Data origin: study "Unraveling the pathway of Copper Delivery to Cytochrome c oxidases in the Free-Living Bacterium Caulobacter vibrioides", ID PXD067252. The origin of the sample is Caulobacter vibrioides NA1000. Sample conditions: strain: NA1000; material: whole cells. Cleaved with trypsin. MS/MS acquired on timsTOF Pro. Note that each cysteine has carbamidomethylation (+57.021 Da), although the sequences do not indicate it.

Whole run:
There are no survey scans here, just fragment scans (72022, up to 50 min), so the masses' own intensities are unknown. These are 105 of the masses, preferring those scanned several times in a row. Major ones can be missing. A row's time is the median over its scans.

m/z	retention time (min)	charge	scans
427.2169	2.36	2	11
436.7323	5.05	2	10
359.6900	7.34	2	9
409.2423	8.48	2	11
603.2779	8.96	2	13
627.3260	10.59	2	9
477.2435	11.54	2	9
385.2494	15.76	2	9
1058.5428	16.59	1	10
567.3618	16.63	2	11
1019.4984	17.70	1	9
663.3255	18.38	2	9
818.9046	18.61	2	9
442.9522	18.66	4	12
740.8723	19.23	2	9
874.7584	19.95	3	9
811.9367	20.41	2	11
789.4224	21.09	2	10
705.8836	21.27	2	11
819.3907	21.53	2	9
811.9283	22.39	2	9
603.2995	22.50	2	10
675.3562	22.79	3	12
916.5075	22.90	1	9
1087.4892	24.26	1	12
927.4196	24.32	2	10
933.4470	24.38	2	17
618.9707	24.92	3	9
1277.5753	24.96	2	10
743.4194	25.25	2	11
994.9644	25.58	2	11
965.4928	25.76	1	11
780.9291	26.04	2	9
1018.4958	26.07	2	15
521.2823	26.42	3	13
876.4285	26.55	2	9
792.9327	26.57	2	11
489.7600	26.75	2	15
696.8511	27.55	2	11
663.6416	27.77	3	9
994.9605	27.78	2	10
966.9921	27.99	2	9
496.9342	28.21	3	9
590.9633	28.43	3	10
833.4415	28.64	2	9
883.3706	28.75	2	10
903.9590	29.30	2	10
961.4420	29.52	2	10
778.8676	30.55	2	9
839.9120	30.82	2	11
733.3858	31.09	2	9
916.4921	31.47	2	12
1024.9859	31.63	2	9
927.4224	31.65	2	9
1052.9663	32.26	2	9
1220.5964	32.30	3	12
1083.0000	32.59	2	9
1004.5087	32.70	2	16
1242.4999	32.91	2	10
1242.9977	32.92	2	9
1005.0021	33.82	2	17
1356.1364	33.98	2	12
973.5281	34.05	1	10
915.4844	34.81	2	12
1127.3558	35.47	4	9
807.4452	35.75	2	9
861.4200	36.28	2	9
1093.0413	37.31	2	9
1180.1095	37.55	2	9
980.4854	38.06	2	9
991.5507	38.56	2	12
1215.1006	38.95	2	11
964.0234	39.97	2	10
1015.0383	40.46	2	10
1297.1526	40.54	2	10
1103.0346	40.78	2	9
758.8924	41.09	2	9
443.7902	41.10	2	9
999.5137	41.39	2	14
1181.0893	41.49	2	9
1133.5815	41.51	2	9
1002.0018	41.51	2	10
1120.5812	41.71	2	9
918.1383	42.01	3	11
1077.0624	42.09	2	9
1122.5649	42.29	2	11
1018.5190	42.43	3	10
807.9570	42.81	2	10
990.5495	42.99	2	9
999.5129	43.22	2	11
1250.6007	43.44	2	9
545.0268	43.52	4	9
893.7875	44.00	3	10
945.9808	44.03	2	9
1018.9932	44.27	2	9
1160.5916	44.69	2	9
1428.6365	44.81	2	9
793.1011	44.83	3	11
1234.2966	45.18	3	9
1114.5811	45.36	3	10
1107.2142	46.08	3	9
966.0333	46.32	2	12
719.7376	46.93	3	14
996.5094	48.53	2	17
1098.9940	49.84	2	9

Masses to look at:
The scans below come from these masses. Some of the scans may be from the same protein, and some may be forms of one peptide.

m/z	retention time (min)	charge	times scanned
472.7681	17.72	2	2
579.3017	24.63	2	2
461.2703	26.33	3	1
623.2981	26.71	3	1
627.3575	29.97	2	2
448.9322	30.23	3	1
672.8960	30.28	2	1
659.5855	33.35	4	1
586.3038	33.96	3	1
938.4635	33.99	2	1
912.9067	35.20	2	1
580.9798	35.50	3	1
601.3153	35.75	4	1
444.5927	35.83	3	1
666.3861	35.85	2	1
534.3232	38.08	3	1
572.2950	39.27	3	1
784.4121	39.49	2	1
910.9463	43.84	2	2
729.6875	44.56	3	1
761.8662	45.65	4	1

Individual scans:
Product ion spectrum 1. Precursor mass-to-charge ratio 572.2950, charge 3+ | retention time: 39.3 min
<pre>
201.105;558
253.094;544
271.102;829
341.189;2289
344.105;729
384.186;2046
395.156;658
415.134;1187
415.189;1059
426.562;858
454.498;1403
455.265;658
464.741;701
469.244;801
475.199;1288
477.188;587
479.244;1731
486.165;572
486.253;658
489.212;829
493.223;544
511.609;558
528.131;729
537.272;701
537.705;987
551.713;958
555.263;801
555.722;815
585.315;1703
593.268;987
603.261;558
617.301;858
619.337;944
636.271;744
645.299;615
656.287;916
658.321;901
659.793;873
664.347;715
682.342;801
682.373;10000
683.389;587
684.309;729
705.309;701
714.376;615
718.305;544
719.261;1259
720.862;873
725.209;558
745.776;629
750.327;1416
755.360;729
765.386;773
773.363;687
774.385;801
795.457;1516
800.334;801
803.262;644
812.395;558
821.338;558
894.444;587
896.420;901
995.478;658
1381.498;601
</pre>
Proposed peptide: AVNSCIQFLPMLHGK
Posterior probability: 0.90
Protein: Xanthine dehydrogenase small subunit (CCNA_02702, A0A0H3CB95)
Annotation: 341.189 [y_3]; 455.265 [LPML internal]; 475.199 [NSCI internal]; 479.244 [PMLH internal]; 489.212 [SCIQ internal]; 585.315 [y_5]; 645.299 [b_6]; 682.373 [y_6]; 755.360 [b_7-H2O]; 773.363 [b_7]; 795.457 [y_7]

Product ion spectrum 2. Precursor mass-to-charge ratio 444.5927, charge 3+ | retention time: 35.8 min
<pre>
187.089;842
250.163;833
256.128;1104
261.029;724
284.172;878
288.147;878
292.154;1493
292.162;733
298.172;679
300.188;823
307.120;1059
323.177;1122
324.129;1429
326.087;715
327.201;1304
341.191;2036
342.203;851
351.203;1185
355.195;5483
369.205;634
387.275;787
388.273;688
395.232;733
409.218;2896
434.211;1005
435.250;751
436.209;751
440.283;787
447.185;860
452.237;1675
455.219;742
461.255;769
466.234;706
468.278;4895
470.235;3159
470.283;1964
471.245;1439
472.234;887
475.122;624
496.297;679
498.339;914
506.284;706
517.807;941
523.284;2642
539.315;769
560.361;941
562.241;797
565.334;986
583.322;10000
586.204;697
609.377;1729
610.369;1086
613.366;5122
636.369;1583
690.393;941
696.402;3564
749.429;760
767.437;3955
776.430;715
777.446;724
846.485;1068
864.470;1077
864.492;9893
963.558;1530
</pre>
Proposed peptide: LPSAVPALLEGHK
Posterior probability: 0.99
Protein: Taurine transport system permease protein tauC (tauC, A0A0H3CAJ5)
Annotation: 256.128 [PSA internal]; 284.172 [y_2]; 292.162 [y_5^2+]; 298.172 [b_3]; 324.129 [EGH internal]; 341.191 [y_3]; 351.203 [b_4-H2O]; 355.195 [PSAV internal]; 440.283 [a_5]; 468.278 [b_5]; 470.235 [y_4]; 517.807 [y_10^2+]; 523.284 [PSAVPA internal]; 565.334 [b_6]; 583.322 [y_5]; 636.369 [b_7]; 696.402 [y_6]; 749.429 [y_7-H2O]; 767.437 [y_7]; 846.485 [y_8-H2O]; 864.492 [y_8]; 963.558 [y_9]

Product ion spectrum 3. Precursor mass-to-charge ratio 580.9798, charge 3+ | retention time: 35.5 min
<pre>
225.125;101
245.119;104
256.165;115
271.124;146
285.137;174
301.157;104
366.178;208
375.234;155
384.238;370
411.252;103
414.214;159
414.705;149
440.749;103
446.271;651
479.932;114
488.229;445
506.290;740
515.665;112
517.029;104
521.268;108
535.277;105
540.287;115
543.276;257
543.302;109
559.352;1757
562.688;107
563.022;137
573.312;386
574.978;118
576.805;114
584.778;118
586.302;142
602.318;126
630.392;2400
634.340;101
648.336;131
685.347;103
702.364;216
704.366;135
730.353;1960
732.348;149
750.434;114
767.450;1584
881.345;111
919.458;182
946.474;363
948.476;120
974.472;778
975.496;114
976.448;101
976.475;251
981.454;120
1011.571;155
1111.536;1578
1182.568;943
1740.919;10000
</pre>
Proposed peptide: MRAEIEPFHAIAISR
Posterior probability: 0.99
Protein: Aminotransferase (CCNA_02539, A0A0H3CCD5)
Annotation: 256.165 [AIA internal]; 271.124 [b_2-NH3]; 301.157 [b_5^2+]; 375.234 [y_3]; 446.271 [y_4]; 488.229 [b_4]; 506.290 [y_9^2+]; 559.352 [y_5]; 574.978 [prec-H2O^3+]; 630.392 [y_6]; 648.336 [b_11^2+]; 702.364 [a_6]; 730.353 [b_6]; 767.450 [y_7]; 946.474 [a_8]; 974.472 [b_8]; 1011.571 [y_9]; 1111.536 [b_9]; 1182.568 [b_10]; 1740.919 [prec]

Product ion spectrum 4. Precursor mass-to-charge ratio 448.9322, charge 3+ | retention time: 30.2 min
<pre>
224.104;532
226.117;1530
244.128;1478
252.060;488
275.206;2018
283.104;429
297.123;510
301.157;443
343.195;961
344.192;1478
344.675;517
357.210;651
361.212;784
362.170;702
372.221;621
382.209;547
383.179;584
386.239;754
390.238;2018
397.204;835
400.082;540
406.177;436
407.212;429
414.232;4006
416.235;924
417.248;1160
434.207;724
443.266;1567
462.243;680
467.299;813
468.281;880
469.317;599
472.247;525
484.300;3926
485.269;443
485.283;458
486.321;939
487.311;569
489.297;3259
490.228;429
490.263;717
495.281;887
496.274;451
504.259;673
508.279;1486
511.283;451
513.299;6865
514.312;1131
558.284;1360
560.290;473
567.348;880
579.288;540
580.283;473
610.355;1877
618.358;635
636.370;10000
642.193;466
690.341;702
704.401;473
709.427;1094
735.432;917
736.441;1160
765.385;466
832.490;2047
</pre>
Proposed peptide: KDGLVPVFVDKK
Posterior probability: 0.99
Protein: Zinc-dependent metalloprotease, MMP subfamily 2 (CCNA_03467, A0A0H3CF07)
Annotation: 226.117 [b_2-H2O]; 244.128 [b_2]; 275.206 [y_2]; 343.195 [VDK internal]; 362.170 [FVD internal]; 372.221 [y_3-H2O]; 386.239 [a_4]; 390.238 [y_3]; 397.204 [b_4-NH3]; 414.232 [b_4]; 443.266 [VPVF internal]; 489.297 [y_4]; 490.263 [FVDK internal]; 496.274 [b_5-NH3]; 513.299 [b_5]; 514.312 [y_9-NH3^2+]; 610.355 [b_6]; 618.358 [y_5-H2O]; 636.370 [y_5]; 709.427 [b_7]; 735.432 [y_6]; 832.490 [y_7]

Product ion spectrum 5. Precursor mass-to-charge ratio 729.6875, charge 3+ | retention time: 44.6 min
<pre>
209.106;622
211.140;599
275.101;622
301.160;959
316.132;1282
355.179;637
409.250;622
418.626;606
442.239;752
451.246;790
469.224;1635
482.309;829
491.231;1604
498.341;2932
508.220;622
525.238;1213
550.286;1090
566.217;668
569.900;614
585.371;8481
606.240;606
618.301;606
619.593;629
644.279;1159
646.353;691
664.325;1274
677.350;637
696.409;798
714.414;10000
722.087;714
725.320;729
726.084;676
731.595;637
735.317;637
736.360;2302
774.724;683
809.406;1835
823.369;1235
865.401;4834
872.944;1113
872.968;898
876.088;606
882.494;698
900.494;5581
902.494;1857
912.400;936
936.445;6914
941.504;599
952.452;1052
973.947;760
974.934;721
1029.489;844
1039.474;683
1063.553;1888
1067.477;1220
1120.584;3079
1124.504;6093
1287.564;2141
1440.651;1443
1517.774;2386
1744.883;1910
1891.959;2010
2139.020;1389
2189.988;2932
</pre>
Proposed peptide: AHDILDAEAMGYWESPLLR
Posterior probability: 0.99
Protein: Aminotransferase (CCNA_02539, A0A0H3CCD5)
Annotation: 209.106 [b_2]; 442.239 [y_7-NH3^2+]; 498.341 [y_4]; 525.238 [b_10-H2O^2+]; 585.371 [y_5]; 644.279 [b_12^2+]; 696.409 [y_6-H2O]; 714.414 [y_6]; 736.360 [b_7]; 865.401 [b_8]; 882.494 [y_7-H2O]; 900.494 [y_7]; 936.445 [b_9]; 1063.553 [y_8]; 1067.477 [b_10]; 1120.584 [y_9]; 1124.504 [b_11]; 1287.564 [b_12]

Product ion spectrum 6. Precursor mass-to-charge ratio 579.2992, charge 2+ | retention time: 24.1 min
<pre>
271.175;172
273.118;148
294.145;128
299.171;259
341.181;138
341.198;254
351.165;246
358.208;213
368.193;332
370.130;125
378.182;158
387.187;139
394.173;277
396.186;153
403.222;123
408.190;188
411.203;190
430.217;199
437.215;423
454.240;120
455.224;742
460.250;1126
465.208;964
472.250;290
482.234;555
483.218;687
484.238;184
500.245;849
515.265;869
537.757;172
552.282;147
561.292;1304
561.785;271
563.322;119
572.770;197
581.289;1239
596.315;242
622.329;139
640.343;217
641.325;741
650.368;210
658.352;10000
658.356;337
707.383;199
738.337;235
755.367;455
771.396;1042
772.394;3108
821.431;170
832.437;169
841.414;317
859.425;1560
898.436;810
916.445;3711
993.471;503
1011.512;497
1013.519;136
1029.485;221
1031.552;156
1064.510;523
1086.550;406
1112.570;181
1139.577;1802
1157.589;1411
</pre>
Proposed peptide: AGLGSNPTGLDR
Posterior probability: 0.99
Protein: Zinc-dependent metalloprotease, MMP subfamily 2 (CCNA_03467, A0A0H3CF07)
Annotation: 271.175 [a_4]; 273.118 [y_2-NH3]; 299.171 [b_4]; 368.193 [b_5-H2O]; 387.187 [TGLD internal]; 430.217 [y_8^2+]; 460.250 [y_4]; 472.250 [a_6]; 482.234 [b_6-H2O]; 483.218 [b_6-NH3]; 484.238 [PTGLD internal]; 500.245 [b_6]; 515.265 [y_10^2+]; 561.292 [y_5]; 640.343 [y_6-H2O]; 641.325 [y_6-NH3]; 658.352 [y_6]; 738.337 [b_9-NH3]; 755.367 [b_9]; 772.394 [y_7]; 841.414 [y_8-H2O]; 859.425 [y_8]; 898.436 [y_9-H2O]; 916.445 [y_9]; 1011.512 [y_10-H2O]; 1086.550 [y_11]; 1157.589 [prec]

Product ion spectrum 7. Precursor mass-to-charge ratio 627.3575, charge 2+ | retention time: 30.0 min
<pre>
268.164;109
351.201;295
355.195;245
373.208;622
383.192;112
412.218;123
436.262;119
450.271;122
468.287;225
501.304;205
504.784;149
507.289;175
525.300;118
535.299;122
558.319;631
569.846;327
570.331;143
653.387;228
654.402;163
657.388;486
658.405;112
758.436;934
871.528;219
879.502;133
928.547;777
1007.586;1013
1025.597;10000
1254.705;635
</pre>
Proposed peptide: DLPGLTVGKPEK
Posterior probability: 0.99
Protein: Acyl-CoA dehydrogenase, short-chain specific (CCNA_00436, A0A0H3C4N6)
Annotation: 268.164 [LPG internal]; 355.195 [y_3-H2O]; 373.208 [y_3]; 383.192 [b_4]; 412.218 [GKPE internal]; 436.262 [y_8^2+]; 501.304 [y_4]; 504.784 [y_10-NH3^2+]; 525.300 [PGLTVG internal]; 558.319 [y_5]; 569.846 [y_11^2+]; 657.388 [y_6]; 758.436 [y_7]; 871.528 [y_8]; 928.547 [y_9]; 1007.586 [y_10-H2O]; 1025.597 [y_10]

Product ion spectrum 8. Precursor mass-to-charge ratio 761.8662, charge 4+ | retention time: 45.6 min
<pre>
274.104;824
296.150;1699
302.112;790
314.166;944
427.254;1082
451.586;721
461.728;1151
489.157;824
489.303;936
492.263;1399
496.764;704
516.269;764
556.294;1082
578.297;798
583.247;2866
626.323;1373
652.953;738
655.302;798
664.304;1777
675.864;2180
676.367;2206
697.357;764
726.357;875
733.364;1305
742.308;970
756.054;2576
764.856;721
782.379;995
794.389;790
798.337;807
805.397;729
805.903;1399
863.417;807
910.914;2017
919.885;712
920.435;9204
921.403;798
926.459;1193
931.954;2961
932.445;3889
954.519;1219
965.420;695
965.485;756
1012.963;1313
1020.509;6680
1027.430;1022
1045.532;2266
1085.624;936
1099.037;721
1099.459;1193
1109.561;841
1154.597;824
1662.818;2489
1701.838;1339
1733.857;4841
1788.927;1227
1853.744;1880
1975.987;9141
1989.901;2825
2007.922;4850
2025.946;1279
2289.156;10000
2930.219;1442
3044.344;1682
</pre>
Proposed peptide: SADTAHPLGAVWDNGSDPVAELDHLMAVR
Posterior probability: 0.90
Protein: Zinc-dependent metalloprotease, MMP subfamily 2 (CCNA_03467, A0A0H3CF07)
Annotation: 274.104 [b_3]; 583.247 [b_6]; 675.864 [y_12^2+]; 676.367 [y_12^2+ isotope]; 733.364 [y_13^2+]; 805.397 [y_15^2+]; 805.903 [y_15^2+ isotope]; 954.519 [y_8]; 1012.963 [y_18^2+]; 1020.509 [b_11]; 1154.597 [y_10]; 2007.922 [y_18-NH3]

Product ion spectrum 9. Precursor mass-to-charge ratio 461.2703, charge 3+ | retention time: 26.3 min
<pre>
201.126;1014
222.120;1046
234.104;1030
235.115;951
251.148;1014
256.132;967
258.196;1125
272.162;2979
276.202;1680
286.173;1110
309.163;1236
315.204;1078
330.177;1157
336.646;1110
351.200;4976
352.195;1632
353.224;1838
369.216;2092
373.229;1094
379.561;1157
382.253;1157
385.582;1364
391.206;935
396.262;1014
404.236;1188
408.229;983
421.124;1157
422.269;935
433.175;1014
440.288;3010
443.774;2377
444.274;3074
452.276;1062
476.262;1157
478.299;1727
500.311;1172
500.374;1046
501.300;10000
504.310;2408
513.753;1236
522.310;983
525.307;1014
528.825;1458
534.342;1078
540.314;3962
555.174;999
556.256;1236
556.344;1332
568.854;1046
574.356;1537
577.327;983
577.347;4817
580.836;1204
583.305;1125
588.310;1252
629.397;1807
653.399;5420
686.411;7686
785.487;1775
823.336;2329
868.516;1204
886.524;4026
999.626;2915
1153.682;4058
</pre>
Relative to scan 7, the neutral mass is about 128.09 Da heavier. Shifted by that mass: that scan's y_3 to 501.300 (y_4 here), y_4 to 629.397 (y_5 here), y_5 to 686.411 (y_6 here), y_6 to 785.487 (y_7 here), y_7 to 886.524 (y_8 here).
Proposed peptide: DLPGLTVGKPEKK
Posterior probability: 0.99
Protein: Acyl-CoA dehydrogenase, short-chain specific (CCNA_00436, A0A0H3C4N6)
Annotation: 201.126 [a_2]; 315.204 [y_5^2+]; 443.774 [y_8^2+]; 500.311 [y_9^2+]; 501.300 [y_4]; 528.825 [y_10^2+]; 577.347 [y_11^2+]; 629.397 [y_5]; 686.411 [y_6]; 785.487 [y_7]; 868.516 [y_8-H2O]; 886.524 [y_8]; 999.626 [y_9]; 1153.682 [y_11]

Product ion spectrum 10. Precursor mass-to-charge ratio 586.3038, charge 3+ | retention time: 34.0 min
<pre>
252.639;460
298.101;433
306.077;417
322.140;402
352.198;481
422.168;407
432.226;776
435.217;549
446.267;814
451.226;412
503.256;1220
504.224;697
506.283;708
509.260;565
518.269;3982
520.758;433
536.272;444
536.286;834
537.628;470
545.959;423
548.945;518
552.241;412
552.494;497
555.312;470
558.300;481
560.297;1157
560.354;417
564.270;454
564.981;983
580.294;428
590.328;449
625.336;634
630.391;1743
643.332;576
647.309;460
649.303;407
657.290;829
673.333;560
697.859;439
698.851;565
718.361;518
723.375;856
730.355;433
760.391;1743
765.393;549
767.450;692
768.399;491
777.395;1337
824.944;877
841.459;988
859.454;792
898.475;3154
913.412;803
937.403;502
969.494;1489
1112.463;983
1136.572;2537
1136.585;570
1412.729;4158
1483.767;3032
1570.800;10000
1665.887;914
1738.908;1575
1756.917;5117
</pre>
Relative to scan 3, the neutral mass is about 15.97 Da heavier. Shared peaks include that scan's y_4, y_6, y_7 and y_9^2+.
Proposed peptide: M[Oxidation]RAEIEPFHAIAISR
Posterior probability: 0.90
Protein: Aminotransferase (CCNA_02539, A0A0H3CCD5)
Annotation: 446.267 [y_4]; 504.224 [b_4]; 506.283 [y_9^2+]; 564.270 [b_9^2+]; 630.391 [y_6]; 767.450 [y_7]; 1756.917 [prec]

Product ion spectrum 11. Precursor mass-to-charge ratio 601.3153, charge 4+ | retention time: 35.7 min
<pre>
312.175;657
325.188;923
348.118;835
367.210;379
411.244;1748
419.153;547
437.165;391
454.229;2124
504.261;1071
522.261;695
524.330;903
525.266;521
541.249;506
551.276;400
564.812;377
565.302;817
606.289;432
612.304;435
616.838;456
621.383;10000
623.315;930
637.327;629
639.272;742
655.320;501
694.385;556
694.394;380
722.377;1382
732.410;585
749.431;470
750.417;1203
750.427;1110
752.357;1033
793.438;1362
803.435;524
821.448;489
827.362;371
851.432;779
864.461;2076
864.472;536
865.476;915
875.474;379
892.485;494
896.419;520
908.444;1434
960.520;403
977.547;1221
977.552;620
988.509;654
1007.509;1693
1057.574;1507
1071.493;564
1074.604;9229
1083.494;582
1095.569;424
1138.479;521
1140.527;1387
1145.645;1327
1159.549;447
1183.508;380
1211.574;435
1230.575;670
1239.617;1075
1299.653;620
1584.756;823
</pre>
Proposed peptide: VGVIDHTVADYSAPLNEPIVHR
Posterior probability: 0.99
Protein: Zinc-dependent metalloprotease, MMP subfamily 2 (CCNA_03467, A0A0H3CF07)
Annotation: 312.175 [y_2]; 325.188 [PLN internal]; 367.210 [y_6-NH3^2+]; 411.244 [y_3]; 437.165 [ADYS internal]; 454.229 [PLNE internal]; 504.261 [b_10^2+]; 524.330 [y_4]; 564.812 [y_10-NH3^2+]; 616.838 [y_11^2+]; 621.383 [y_5]; 694.385 [a_7]; 722.377 [b_7]; 732.410 [y_6-H2O]; 750.427 [y_6]; 803.435 [b_8-H2O]; 821.448 [b_8]; 864.472 [y_7]; 892.485 [b_9]; 960.520 [y_8-NH3]; 977.552 [y_8]; 1007.509 [b_10]; 1057.574 [y_9-NH3]; 1074.604 [y_9]; 1145.645 [y_10]; 1239.617 [b_12-H2O]

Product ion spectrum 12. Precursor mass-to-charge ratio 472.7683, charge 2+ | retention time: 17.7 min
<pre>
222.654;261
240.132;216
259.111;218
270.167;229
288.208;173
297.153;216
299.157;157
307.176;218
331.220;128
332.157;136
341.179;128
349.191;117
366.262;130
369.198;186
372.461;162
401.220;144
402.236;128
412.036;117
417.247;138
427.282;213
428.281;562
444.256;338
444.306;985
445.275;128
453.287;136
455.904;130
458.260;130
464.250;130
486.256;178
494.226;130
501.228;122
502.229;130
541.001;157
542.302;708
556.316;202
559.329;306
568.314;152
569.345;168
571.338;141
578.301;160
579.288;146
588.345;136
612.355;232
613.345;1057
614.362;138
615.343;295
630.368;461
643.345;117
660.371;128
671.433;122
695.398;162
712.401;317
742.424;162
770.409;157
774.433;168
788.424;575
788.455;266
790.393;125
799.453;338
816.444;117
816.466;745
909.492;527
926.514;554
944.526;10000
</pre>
Proposed peptide: GASVADLRR
Posterior probability: 0.99
Protein: Zinc-dependent metalloprotease, MMP subfamily 2 (CCNA_03467, A0A0H3CF07)
Annotation: 297.153 [b_4-H2O]; 307.176 [y_5-NH3^2+]; 331.220 [y_2]; 427.282 [y_3-NH3]; 444.256 [y_8^2+]; 444.306 [y_3]; 464.250 [prec-NH3^2+]; 501.228 [b_6]; 542.302 [y_4-NH3]; 559.329 [y_4]; 612.355 [y_5-H2O]; 613.345 [y_5-NH3]; 630.368 [y_5]; 712.401 [y_6-NH3]; 742.424 [a_8]; 770.409 [b_8]; 816.466 [y_7]; 944.526 [prec]

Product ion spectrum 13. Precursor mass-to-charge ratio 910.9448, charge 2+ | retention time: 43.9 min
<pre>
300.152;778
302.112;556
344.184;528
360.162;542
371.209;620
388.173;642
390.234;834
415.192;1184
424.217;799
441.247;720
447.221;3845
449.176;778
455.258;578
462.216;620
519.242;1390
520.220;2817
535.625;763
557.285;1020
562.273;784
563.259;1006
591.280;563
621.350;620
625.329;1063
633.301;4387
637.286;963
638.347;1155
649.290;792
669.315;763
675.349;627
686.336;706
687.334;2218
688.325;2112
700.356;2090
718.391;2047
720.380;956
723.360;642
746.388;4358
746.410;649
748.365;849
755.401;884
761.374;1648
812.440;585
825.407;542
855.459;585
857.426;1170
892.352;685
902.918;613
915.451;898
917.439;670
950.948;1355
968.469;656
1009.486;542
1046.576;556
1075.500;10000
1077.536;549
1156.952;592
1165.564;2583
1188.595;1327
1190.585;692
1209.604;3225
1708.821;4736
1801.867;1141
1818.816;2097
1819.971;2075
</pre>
Proposed peptide: FAIDWLYGPAPAGADEK
Posterior probability: 0.90
Protein: Zinc-dependent metalloprotease, MMP subfamily 2 (CCNA_03467, A0A0H3CF07)
Annotation: 300.152 [AID internal]; 447.221 [b_4]; 462.216 [y_4]; 519.242 [y_5]; 633.301 [b_5]; 669.315 [y_7-H2O]; 687.334 [y_7]; 718.391 [a_6]; 746.388 [b_6]; 1075.500 [y_11]; 1188.595 [y_12]

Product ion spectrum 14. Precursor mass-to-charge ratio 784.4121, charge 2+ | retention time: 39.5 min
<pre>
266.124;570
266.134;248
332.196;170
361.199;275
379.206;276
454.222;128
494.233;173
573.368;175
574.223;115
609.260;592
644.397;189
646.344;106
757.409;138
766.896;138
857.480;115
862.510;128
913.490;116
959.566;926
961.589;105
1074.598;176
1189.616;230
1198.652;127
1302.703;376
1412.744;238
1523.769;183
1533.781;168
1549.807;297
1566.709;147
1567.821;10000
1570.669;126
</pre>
Proposed peptide: HQLDDPAFAALLTR
Posterior probability: 0.99
Protein: Beta-xylanase (CCNA_03137, A0A0H3CBI1)
Annotation: 266.124 [b_2]; 361.199 [b_3-H2O]; 379.206 [b_3]; 494.233 [b_4]; 573.368 [y_5]; 609.260 [b_5]; 644.397 [y_6]; 862.510 [y_8]; 959.566 [y_9]; 1074.598 [y_10]; 1189.616 [y_11]; 1302.703 [y_12]; 1412.744 [y_13-H2O]; 1567.821 [prec]

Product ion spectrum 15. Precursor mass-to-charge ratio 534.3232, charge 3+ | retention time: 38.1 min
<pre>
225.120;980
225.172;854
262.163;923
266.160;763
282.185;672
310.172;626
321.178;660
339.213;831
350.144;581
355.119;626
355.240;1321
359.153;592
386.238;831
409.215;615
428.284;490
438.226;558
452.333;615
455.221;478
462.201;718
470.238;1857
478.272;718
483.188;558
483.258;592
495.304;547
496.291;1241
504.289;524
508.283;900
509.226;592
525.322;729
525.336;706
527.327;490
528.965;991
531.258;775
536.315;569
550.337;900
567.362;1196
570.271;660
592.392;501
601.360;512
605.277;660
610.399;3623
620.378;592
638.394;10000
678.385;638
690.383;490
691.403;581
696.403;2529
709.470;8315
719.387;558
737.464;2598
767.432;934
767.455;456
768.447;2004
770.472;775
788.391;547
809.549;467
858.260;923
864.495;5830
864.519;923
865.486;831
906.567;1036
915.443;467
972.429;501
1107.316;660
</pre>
Relative to scan 2, this peptide measures about 269.19 Da heavier. The peaks in common include that scan's y_4, y_6, y_7 and y_8. Moved by the same mass: scan 2's b_3 to 567.362 (b_5 here), b_5 to 737.464 (b_7 here).
Proposed peptide: LRLPSAVPALLEGHK
Posterior probability: 0.90
Protein: Taurine transport system permease protein tauC (tauC, A0A0H3CAJ5)
Annotation: 266.160 [y_2-H2O]; 470.238 [y_4]; 550.337 [b_5-NH3]; 567.362 [b_5]; 610.399 [a_6]; 620.378 [b_6-H2O]; 638.394 [b_6]; 678.385 [y_6-H2O]; 696.403 [y_6]; 709.470 [a_7]; 737.464 [b_7]; 767.432 [y_7]; 864.495 [y_8]

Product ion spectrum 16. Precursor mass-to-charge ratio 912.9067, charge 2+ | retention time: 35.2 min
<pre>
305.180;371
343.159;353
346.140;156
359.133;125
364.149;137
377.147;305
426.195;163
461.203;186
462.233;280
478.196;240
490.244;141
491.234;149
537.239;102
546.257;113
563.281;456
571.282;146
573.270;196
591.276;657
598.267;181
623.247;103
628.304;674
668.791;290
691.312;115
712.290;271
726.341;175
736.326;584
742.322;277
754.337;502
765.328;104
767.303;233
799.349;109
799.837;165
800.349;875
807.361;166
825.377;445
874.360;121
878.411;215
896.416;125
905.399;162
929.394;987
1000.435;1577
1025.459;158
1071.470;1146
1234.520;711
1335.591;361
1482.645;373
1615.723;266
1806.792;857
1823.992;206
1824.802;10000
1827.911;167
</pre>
Proposed peptide: GGIDFTYAAEGDGHEASK
Posterior probability: 0.99
Protein: Zinc-dependent metalloprotease, MMP subfamily 2 (CCNA_03467, A0A0H3CF07)
Annotation: 305.180 [y_3]; 343.159 [b_4]; 346.140 [DFT-H2O internal]; 364.149 [DFT internal]; 563.281 [a_6]; 571.282 [y_5]; 573.270 [b_6-H2O]; 591.276 [b_6]; 628.304 [y_6]; 726.341 [a_7]; 736.326 [b_7-H2O]; 754.337 [b_7]; 799.349 [y_15^2+]; 800.349 [y_8]; 807.361 [b_8-H2O]; 825.377 [b_8]; 878.411 [b_9-H2O]; 896.416 [b_9]; 929.394 [y_9]; 1000.435 [y_10]; 1025.459 [b_10]; 1071.470 [y_11]; 1234.520 [y_12]; 1335.591 [y_13]; 1482.645 [y_14]; 1824.802 [prec]

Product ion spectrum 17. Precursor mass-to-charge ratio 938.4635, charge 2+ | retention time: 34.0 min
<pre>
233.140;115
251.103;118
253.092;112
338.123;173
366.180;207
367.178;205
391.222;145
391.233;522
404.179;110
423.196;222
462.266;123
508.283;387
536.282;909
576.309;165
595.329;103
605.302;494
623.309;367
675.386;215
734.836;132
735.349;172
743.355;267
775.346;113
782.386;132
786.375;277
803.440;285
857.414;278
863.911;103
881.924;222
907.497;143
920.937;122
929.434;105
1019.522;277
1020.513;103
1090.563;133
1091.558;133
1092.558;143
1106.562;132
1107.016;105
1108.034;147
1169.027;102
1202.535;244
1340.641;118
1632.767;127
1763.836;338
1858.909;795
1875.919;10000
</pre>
Proposed peptide: LHDGLSYADTGAVNAFPK
Posterior probability: 0.99
Protein: Zinc-dependent metalloprotease, MMP subfamily 2 (CCNA_03467, A0A0H3CF07)
Annotation: 233.140 [b_2-H2O]; 366.180 [b_3]; 391.233 [y_3]; 423.196 [b_4]; 462.266 [y_4]; 536.282 [b_5]; 576.309 [y_5]; 605.302 [b_6-H2O]; 623.309 [b_6]; 675.386 [y_6]; 734.836 [b_15-NH3^2+]; 743.355 [b_15^2+]; 786.375 [b_7]; 803.440 [y_8]; 857.414 [b_8]; 881.924 [y_17^2+]; 1019.522 [y_10]; 1090.563 [y_11]; 1091.558 [y_11 isotope]; 1092.558 [y_11 2nd isotope]; 1340.641 [y_13]; 1632.767 [b_16]; 1875.919 [prec]

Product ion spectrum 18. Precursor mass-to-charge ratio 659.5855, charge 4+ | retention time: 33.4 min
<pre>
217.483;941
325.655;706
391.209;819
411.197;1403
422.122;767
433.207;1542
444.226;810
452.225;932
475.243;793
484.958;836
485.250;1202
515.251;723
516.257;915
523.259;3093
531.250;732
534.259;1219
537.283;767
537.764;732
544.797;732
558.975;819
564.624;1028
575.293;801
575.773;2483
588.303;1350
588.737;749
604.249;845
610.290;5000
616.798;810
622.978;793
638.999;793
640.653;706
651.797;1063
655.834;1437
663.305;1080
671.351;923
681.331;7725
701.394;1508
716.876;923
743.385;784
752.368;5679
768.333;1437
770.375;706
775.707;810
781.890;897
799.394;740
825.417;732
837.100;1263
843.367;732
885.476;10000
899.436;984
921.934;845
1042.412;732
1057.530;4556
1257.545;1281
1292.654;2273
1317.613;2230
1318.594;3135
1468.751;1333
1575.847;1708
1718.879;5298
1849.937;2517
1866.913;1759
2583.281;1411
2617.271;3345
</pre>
Proposed peptide: QLATHEIGHSIGLQHNFAASAYGGR
Posterior probability: 0.90
Protein: Zinc-dependent metalloprotease, MMP subfamily 2 (CCNA_03467, A0A0H3CF07)
Annotation: 452.225 [y_4]; 485.250 [b_9-H2O^2+]; 523.259 [y_5]; 537.764 [b_10^2+]; 575.773 [y_11^2+]; 610.290 [y_6]; 663.305 [b_6-NH3]; 681.331 [y_7]; 752.368 [y_8]; 899.436 [y_9]; 1468.751 [b_14-NH3]; 1718.879 [b_16-H2O]; 1866.913 [b_17-NH3]
Probably mixed in: IFGDPSLSGPTAR, 2+, precursor 659.34. Ions: 433.207 [b_4]; 701.394 [y_7]; 885.476 [y_9]; 1057.530 [y_11]

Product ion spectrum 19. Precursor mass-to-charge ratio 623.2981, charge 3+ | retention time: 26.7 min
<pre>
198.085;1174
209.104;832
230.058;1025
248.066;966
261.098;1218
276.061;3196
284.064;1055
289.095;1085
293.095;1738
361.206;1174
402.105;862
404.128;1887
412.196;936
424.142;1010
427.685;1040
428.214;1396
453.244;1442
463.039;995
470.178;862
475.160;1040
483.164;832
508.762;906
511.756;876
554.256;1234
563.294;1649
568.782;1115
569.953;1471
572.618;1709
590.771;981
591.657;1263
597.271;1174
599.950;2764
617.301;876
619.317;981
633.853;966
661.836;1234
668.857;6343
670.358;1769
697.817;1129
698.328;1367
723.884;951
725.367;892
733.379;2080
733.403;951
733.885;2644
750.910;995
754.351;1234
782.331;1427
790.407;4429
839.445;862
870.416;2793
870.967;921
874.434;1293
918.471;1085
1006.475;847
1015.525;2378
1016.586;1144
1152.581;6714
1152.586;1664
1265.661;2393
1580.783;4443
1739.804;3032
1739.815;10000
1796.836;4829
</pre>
Proposed peptide: AGCDQALHPVQQAMVDK
Posterior probability: 0.99
Protein: Xanthine dehydrogenase small subunit (CCNA_02702, A0A0H3CB95)
Annotation: 261.098 [a_3]; 289.095 [b_3]; 361.206 [y_3]; 404.128 [b_4]; 428.214 [DQAL internal]; 453.244 [PVQQ internal]; 475.160 [CDQA internal]; 563.294 [y_5]; 617.301 [prec-H2O^3+]; 668.857 [y_12^2+]; 723.884 [y_13-H2O^2+]; 754.351 [b_14^2+]; 790.407 [y_14^2+]; 870.416 [y_15^2+]; 918.471 [y_8]; 1015.525 [y_9]; 1152.581 [y_10]; 1265.661 [y_11]; 1739.815 [y_15]; 1796.836 [y_16]

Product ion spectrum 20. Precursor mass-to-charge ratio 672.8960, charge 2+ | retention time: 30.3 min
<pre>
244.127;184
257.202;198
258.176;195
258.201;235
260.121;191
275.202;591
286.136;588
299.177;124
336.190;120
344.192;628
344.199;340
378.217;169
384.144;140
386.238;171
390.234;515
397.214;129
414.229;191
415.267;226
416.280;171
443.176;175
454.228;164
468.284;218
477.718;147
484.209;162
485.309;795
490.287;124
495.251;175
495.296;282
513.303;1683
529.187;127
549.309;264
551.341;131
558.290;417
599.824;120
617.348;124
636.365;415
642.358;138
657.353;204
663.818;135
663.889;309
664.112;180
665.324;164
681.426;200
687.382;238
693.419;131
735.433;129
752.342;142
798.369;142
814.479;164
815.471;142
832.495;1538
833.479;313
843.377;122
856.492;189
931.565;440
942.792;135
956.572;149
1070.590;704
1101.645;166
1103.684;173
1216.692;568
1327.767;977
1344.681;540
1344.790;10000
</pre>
The same neutral mass as scan 4, at another charge and at about the same time. Recurring here: that scan's b_2, b_4, b_5, y_3, y_5, y_6 and y_7.
Proposed peptide: KDGLVPVFVDKK
Posterior probability: 0.99
Protein: Zinc-dependent metalloprotease, MMP subfamily 2 (CCNA_03467, A0A0H3CF07)
Annotation: 244.127 [b_2]; 344.199 [PVF internal]; 386.238 [a_4]; 390.234 [y_3]; 397.214 [b_4-NH3]; 414.229 [b_4]; 485.309 [a_5]; 495.296 [b_5-H2O]; 513.303 [b_5]; 551.341 [y_10^2+]; 558.290 [PVFVD internal]; 636.365 [y_5]; 663.889 [prec-H2O^2+]; 735.433 [y_6]; 814.479 [y_7-H2O]; 815.471 [y_7-NH3]; 832.495 [y_7]; 856.492 [b_8]; 931.565 [y_8]; 1070.590 [b_10]; 1101.645 [y_10]; 1216.692 [y_11]; 1344.790 [prec]

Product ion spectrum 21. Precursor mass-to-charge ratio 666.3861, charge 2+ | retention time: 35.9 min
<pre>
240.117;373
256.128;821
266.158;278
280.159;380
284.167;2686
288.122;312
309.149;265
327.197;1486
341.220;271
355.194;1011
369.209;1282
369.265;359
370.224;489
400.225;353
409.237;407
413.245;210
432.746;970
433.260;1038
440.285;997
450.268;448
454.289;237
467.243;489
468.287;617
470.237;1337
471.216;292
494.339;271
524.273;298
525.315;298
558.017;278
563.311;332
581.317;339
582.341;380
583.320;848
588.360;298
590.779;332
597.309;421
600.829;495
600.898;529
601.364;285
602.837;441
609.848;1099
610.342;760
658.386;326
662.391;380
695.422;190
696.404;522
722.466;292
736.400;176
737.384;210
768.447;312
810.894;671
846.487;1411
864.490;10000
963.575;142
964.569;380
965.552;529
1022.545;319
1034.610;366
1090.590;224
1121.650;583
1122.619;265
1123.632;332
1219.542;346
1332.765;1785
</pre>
The same neutral mass as scan 2, at another charge and at about the same time. Shared peaks include that scan's b_5, y_2, y_4, y_5, y_6, y_8 and y_9.
Proposed peptide: LPSAVPALLEGHK
Posterior probability: 0.99
Protein: Taurine transport system permease protein tauC (tauC, A0A0H3CAJ5)
Annotation: 256.128 [PSA internal]; 284.167 [y_2]; 341.220 [a_4]; 369.209 [b_4]; 432.746 [y_8^2+]; 440.285 [a_5]; 450.268 [b_5-H2O]; 468.287 [b_5]; 470.237 [y_4]; 583.320 [y_5]; 600.829 [y_12-H2O^2+]; 609.848 [y_12^2+]; 696.404 [y_6]; 846.487 [y_8-H2O]; 864.490 [y_8]; 963.575 [y_9]; 1034.610 [y_10]; 1121.650 [y_11]

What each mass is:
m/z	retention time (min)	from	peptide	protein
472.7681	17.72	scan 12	GASVADLRR	Zinc-dependent metalloprotease, MMP subfamily 2 (A0A0H3CF07)
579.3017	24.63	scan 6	AGLGSNPTGLDR	Zinc-dependent metalloprotease, MMP subfamily 2 (A0A0H3CF07)
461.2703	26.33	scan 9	DLPGLTVGKPEKK	Acyl-CoA dehydrogenase, short-chain specific (A0A0H3C4N6)
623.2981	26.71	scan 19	AGCDQALHPVQQAMVDK	Xanthine dehydrogenase small subunit (A0A0H3CB95)
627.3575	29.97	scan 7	DLPGLTVGKPEK	Acyl-CoA dehydrogenase, short-chain specific (A0A0H3C4N6)
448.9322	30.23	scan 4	KDGLVPVFVDKK	Zinc-dependent metalloprotease, MMP subfamily 2 (A0A0H3CF07)
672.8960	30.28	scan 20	KDGLVPVFVDKK	Zinc-dependent metalloprotease, MMP subfamily 2 (A0A0H3CF07)
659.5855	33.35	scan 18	QLATHEIGHSIGLQHNFAASAYGGR	Zinc-dependent metalloprotease, MMP subfamily 2 (A0A0H3CF07)
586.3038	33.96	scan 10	M[Oxidation]RAEIEPFHAIAISR	Aminotransferase (A0A0H3CCD5)
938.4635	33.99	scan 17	LHDGLSYADTGAVNAFPK	Zinc-dependent metalloprotease, MMP subfamily 2 (A0A0H3CF07)
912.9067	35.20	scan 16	GGIDFTYAAEGDGHEASK	Zinc-dependent metalloprotease, MMP subfamily 2 (A0A0H3CF07)
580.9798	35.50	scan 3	MRAEIEPFHAIAISR	Aminotransferase (A0A0H3CCD5)
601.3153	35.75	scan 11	VGVIDHTVADYSAPLNEPIVHR	Zinc-dependent metalloprotease, MMP subfamily 2 (A0A0H3CF07)
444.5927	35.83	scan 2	LPSAVPALLEGHK	tauC
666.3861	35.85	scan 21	LPSAVPALLEGHK	tauC
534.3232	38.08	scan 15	LRLPSAVPALLEGHK	tauC
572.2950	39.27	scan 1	AVNSCIQFLPMLHGK	Xanthine dehydrogenase small subunit (A0A0H3CB95)
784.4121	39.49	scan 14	HQLDDPAFAALLTR	Beta-xylanase (A0A0H3CBI1)
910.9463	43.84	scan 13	FAIDWLYGPAPAGADEK	Zinc-dependent metalloprotease, MMP subfamily 2 (A0A0H3CF07)
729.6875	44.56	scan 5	AHDILDAEAMGYWESPLLR	Aminotransferase (A0A0H3CCD5)
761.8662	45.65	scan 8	SADTAHPLGAVWDNGSDPVAELDHLMAVR	Zinc-dependent metalloprotease, MMP subfamily 2 (A0A0H3CF07)

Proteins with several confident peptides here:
- Scans 1 and 19: 2 peptides of Xanthine dehydrogenase small subunit (CCNA_02702, A0A0H3CB95). These scans cover residues 66-80 and 92-108 of its 482 residues.
- Scans 2, 15 and 21: 2 peptides of Taurine transport system permease protein tauC (tauC, A0A0H3CAJ5). These scans cover residues 165-179 of its 252 residues.
- Scans 3, 5 and 10: 2 peptides of Aminotransferase (CCNA_02539, A0A0H3CCD5). These scans cover residues 1-15 and 47-65 of its 381 residues.
- Scans 4, 6, 8, 11, 12, 13, 16, 17, 18 and 20: 9 peptides of Zinc-dependent metalloprotease, MMP subfamily 2 (CCNA_03467, A0A0H3CF07). These scans cover residues 46-57, 85-96, 188-205, 259-280, 428-452, 486-502, 527-555, 570-578 and 599-616 of its 834 residues.
- Scans 7 and 9: 2 peptides of Acyl-CoA dehydrogenase, short-chain specific (CCNA_00436, A0A0H3C4N6). These scans cover residues 189-201 of its 382 residues.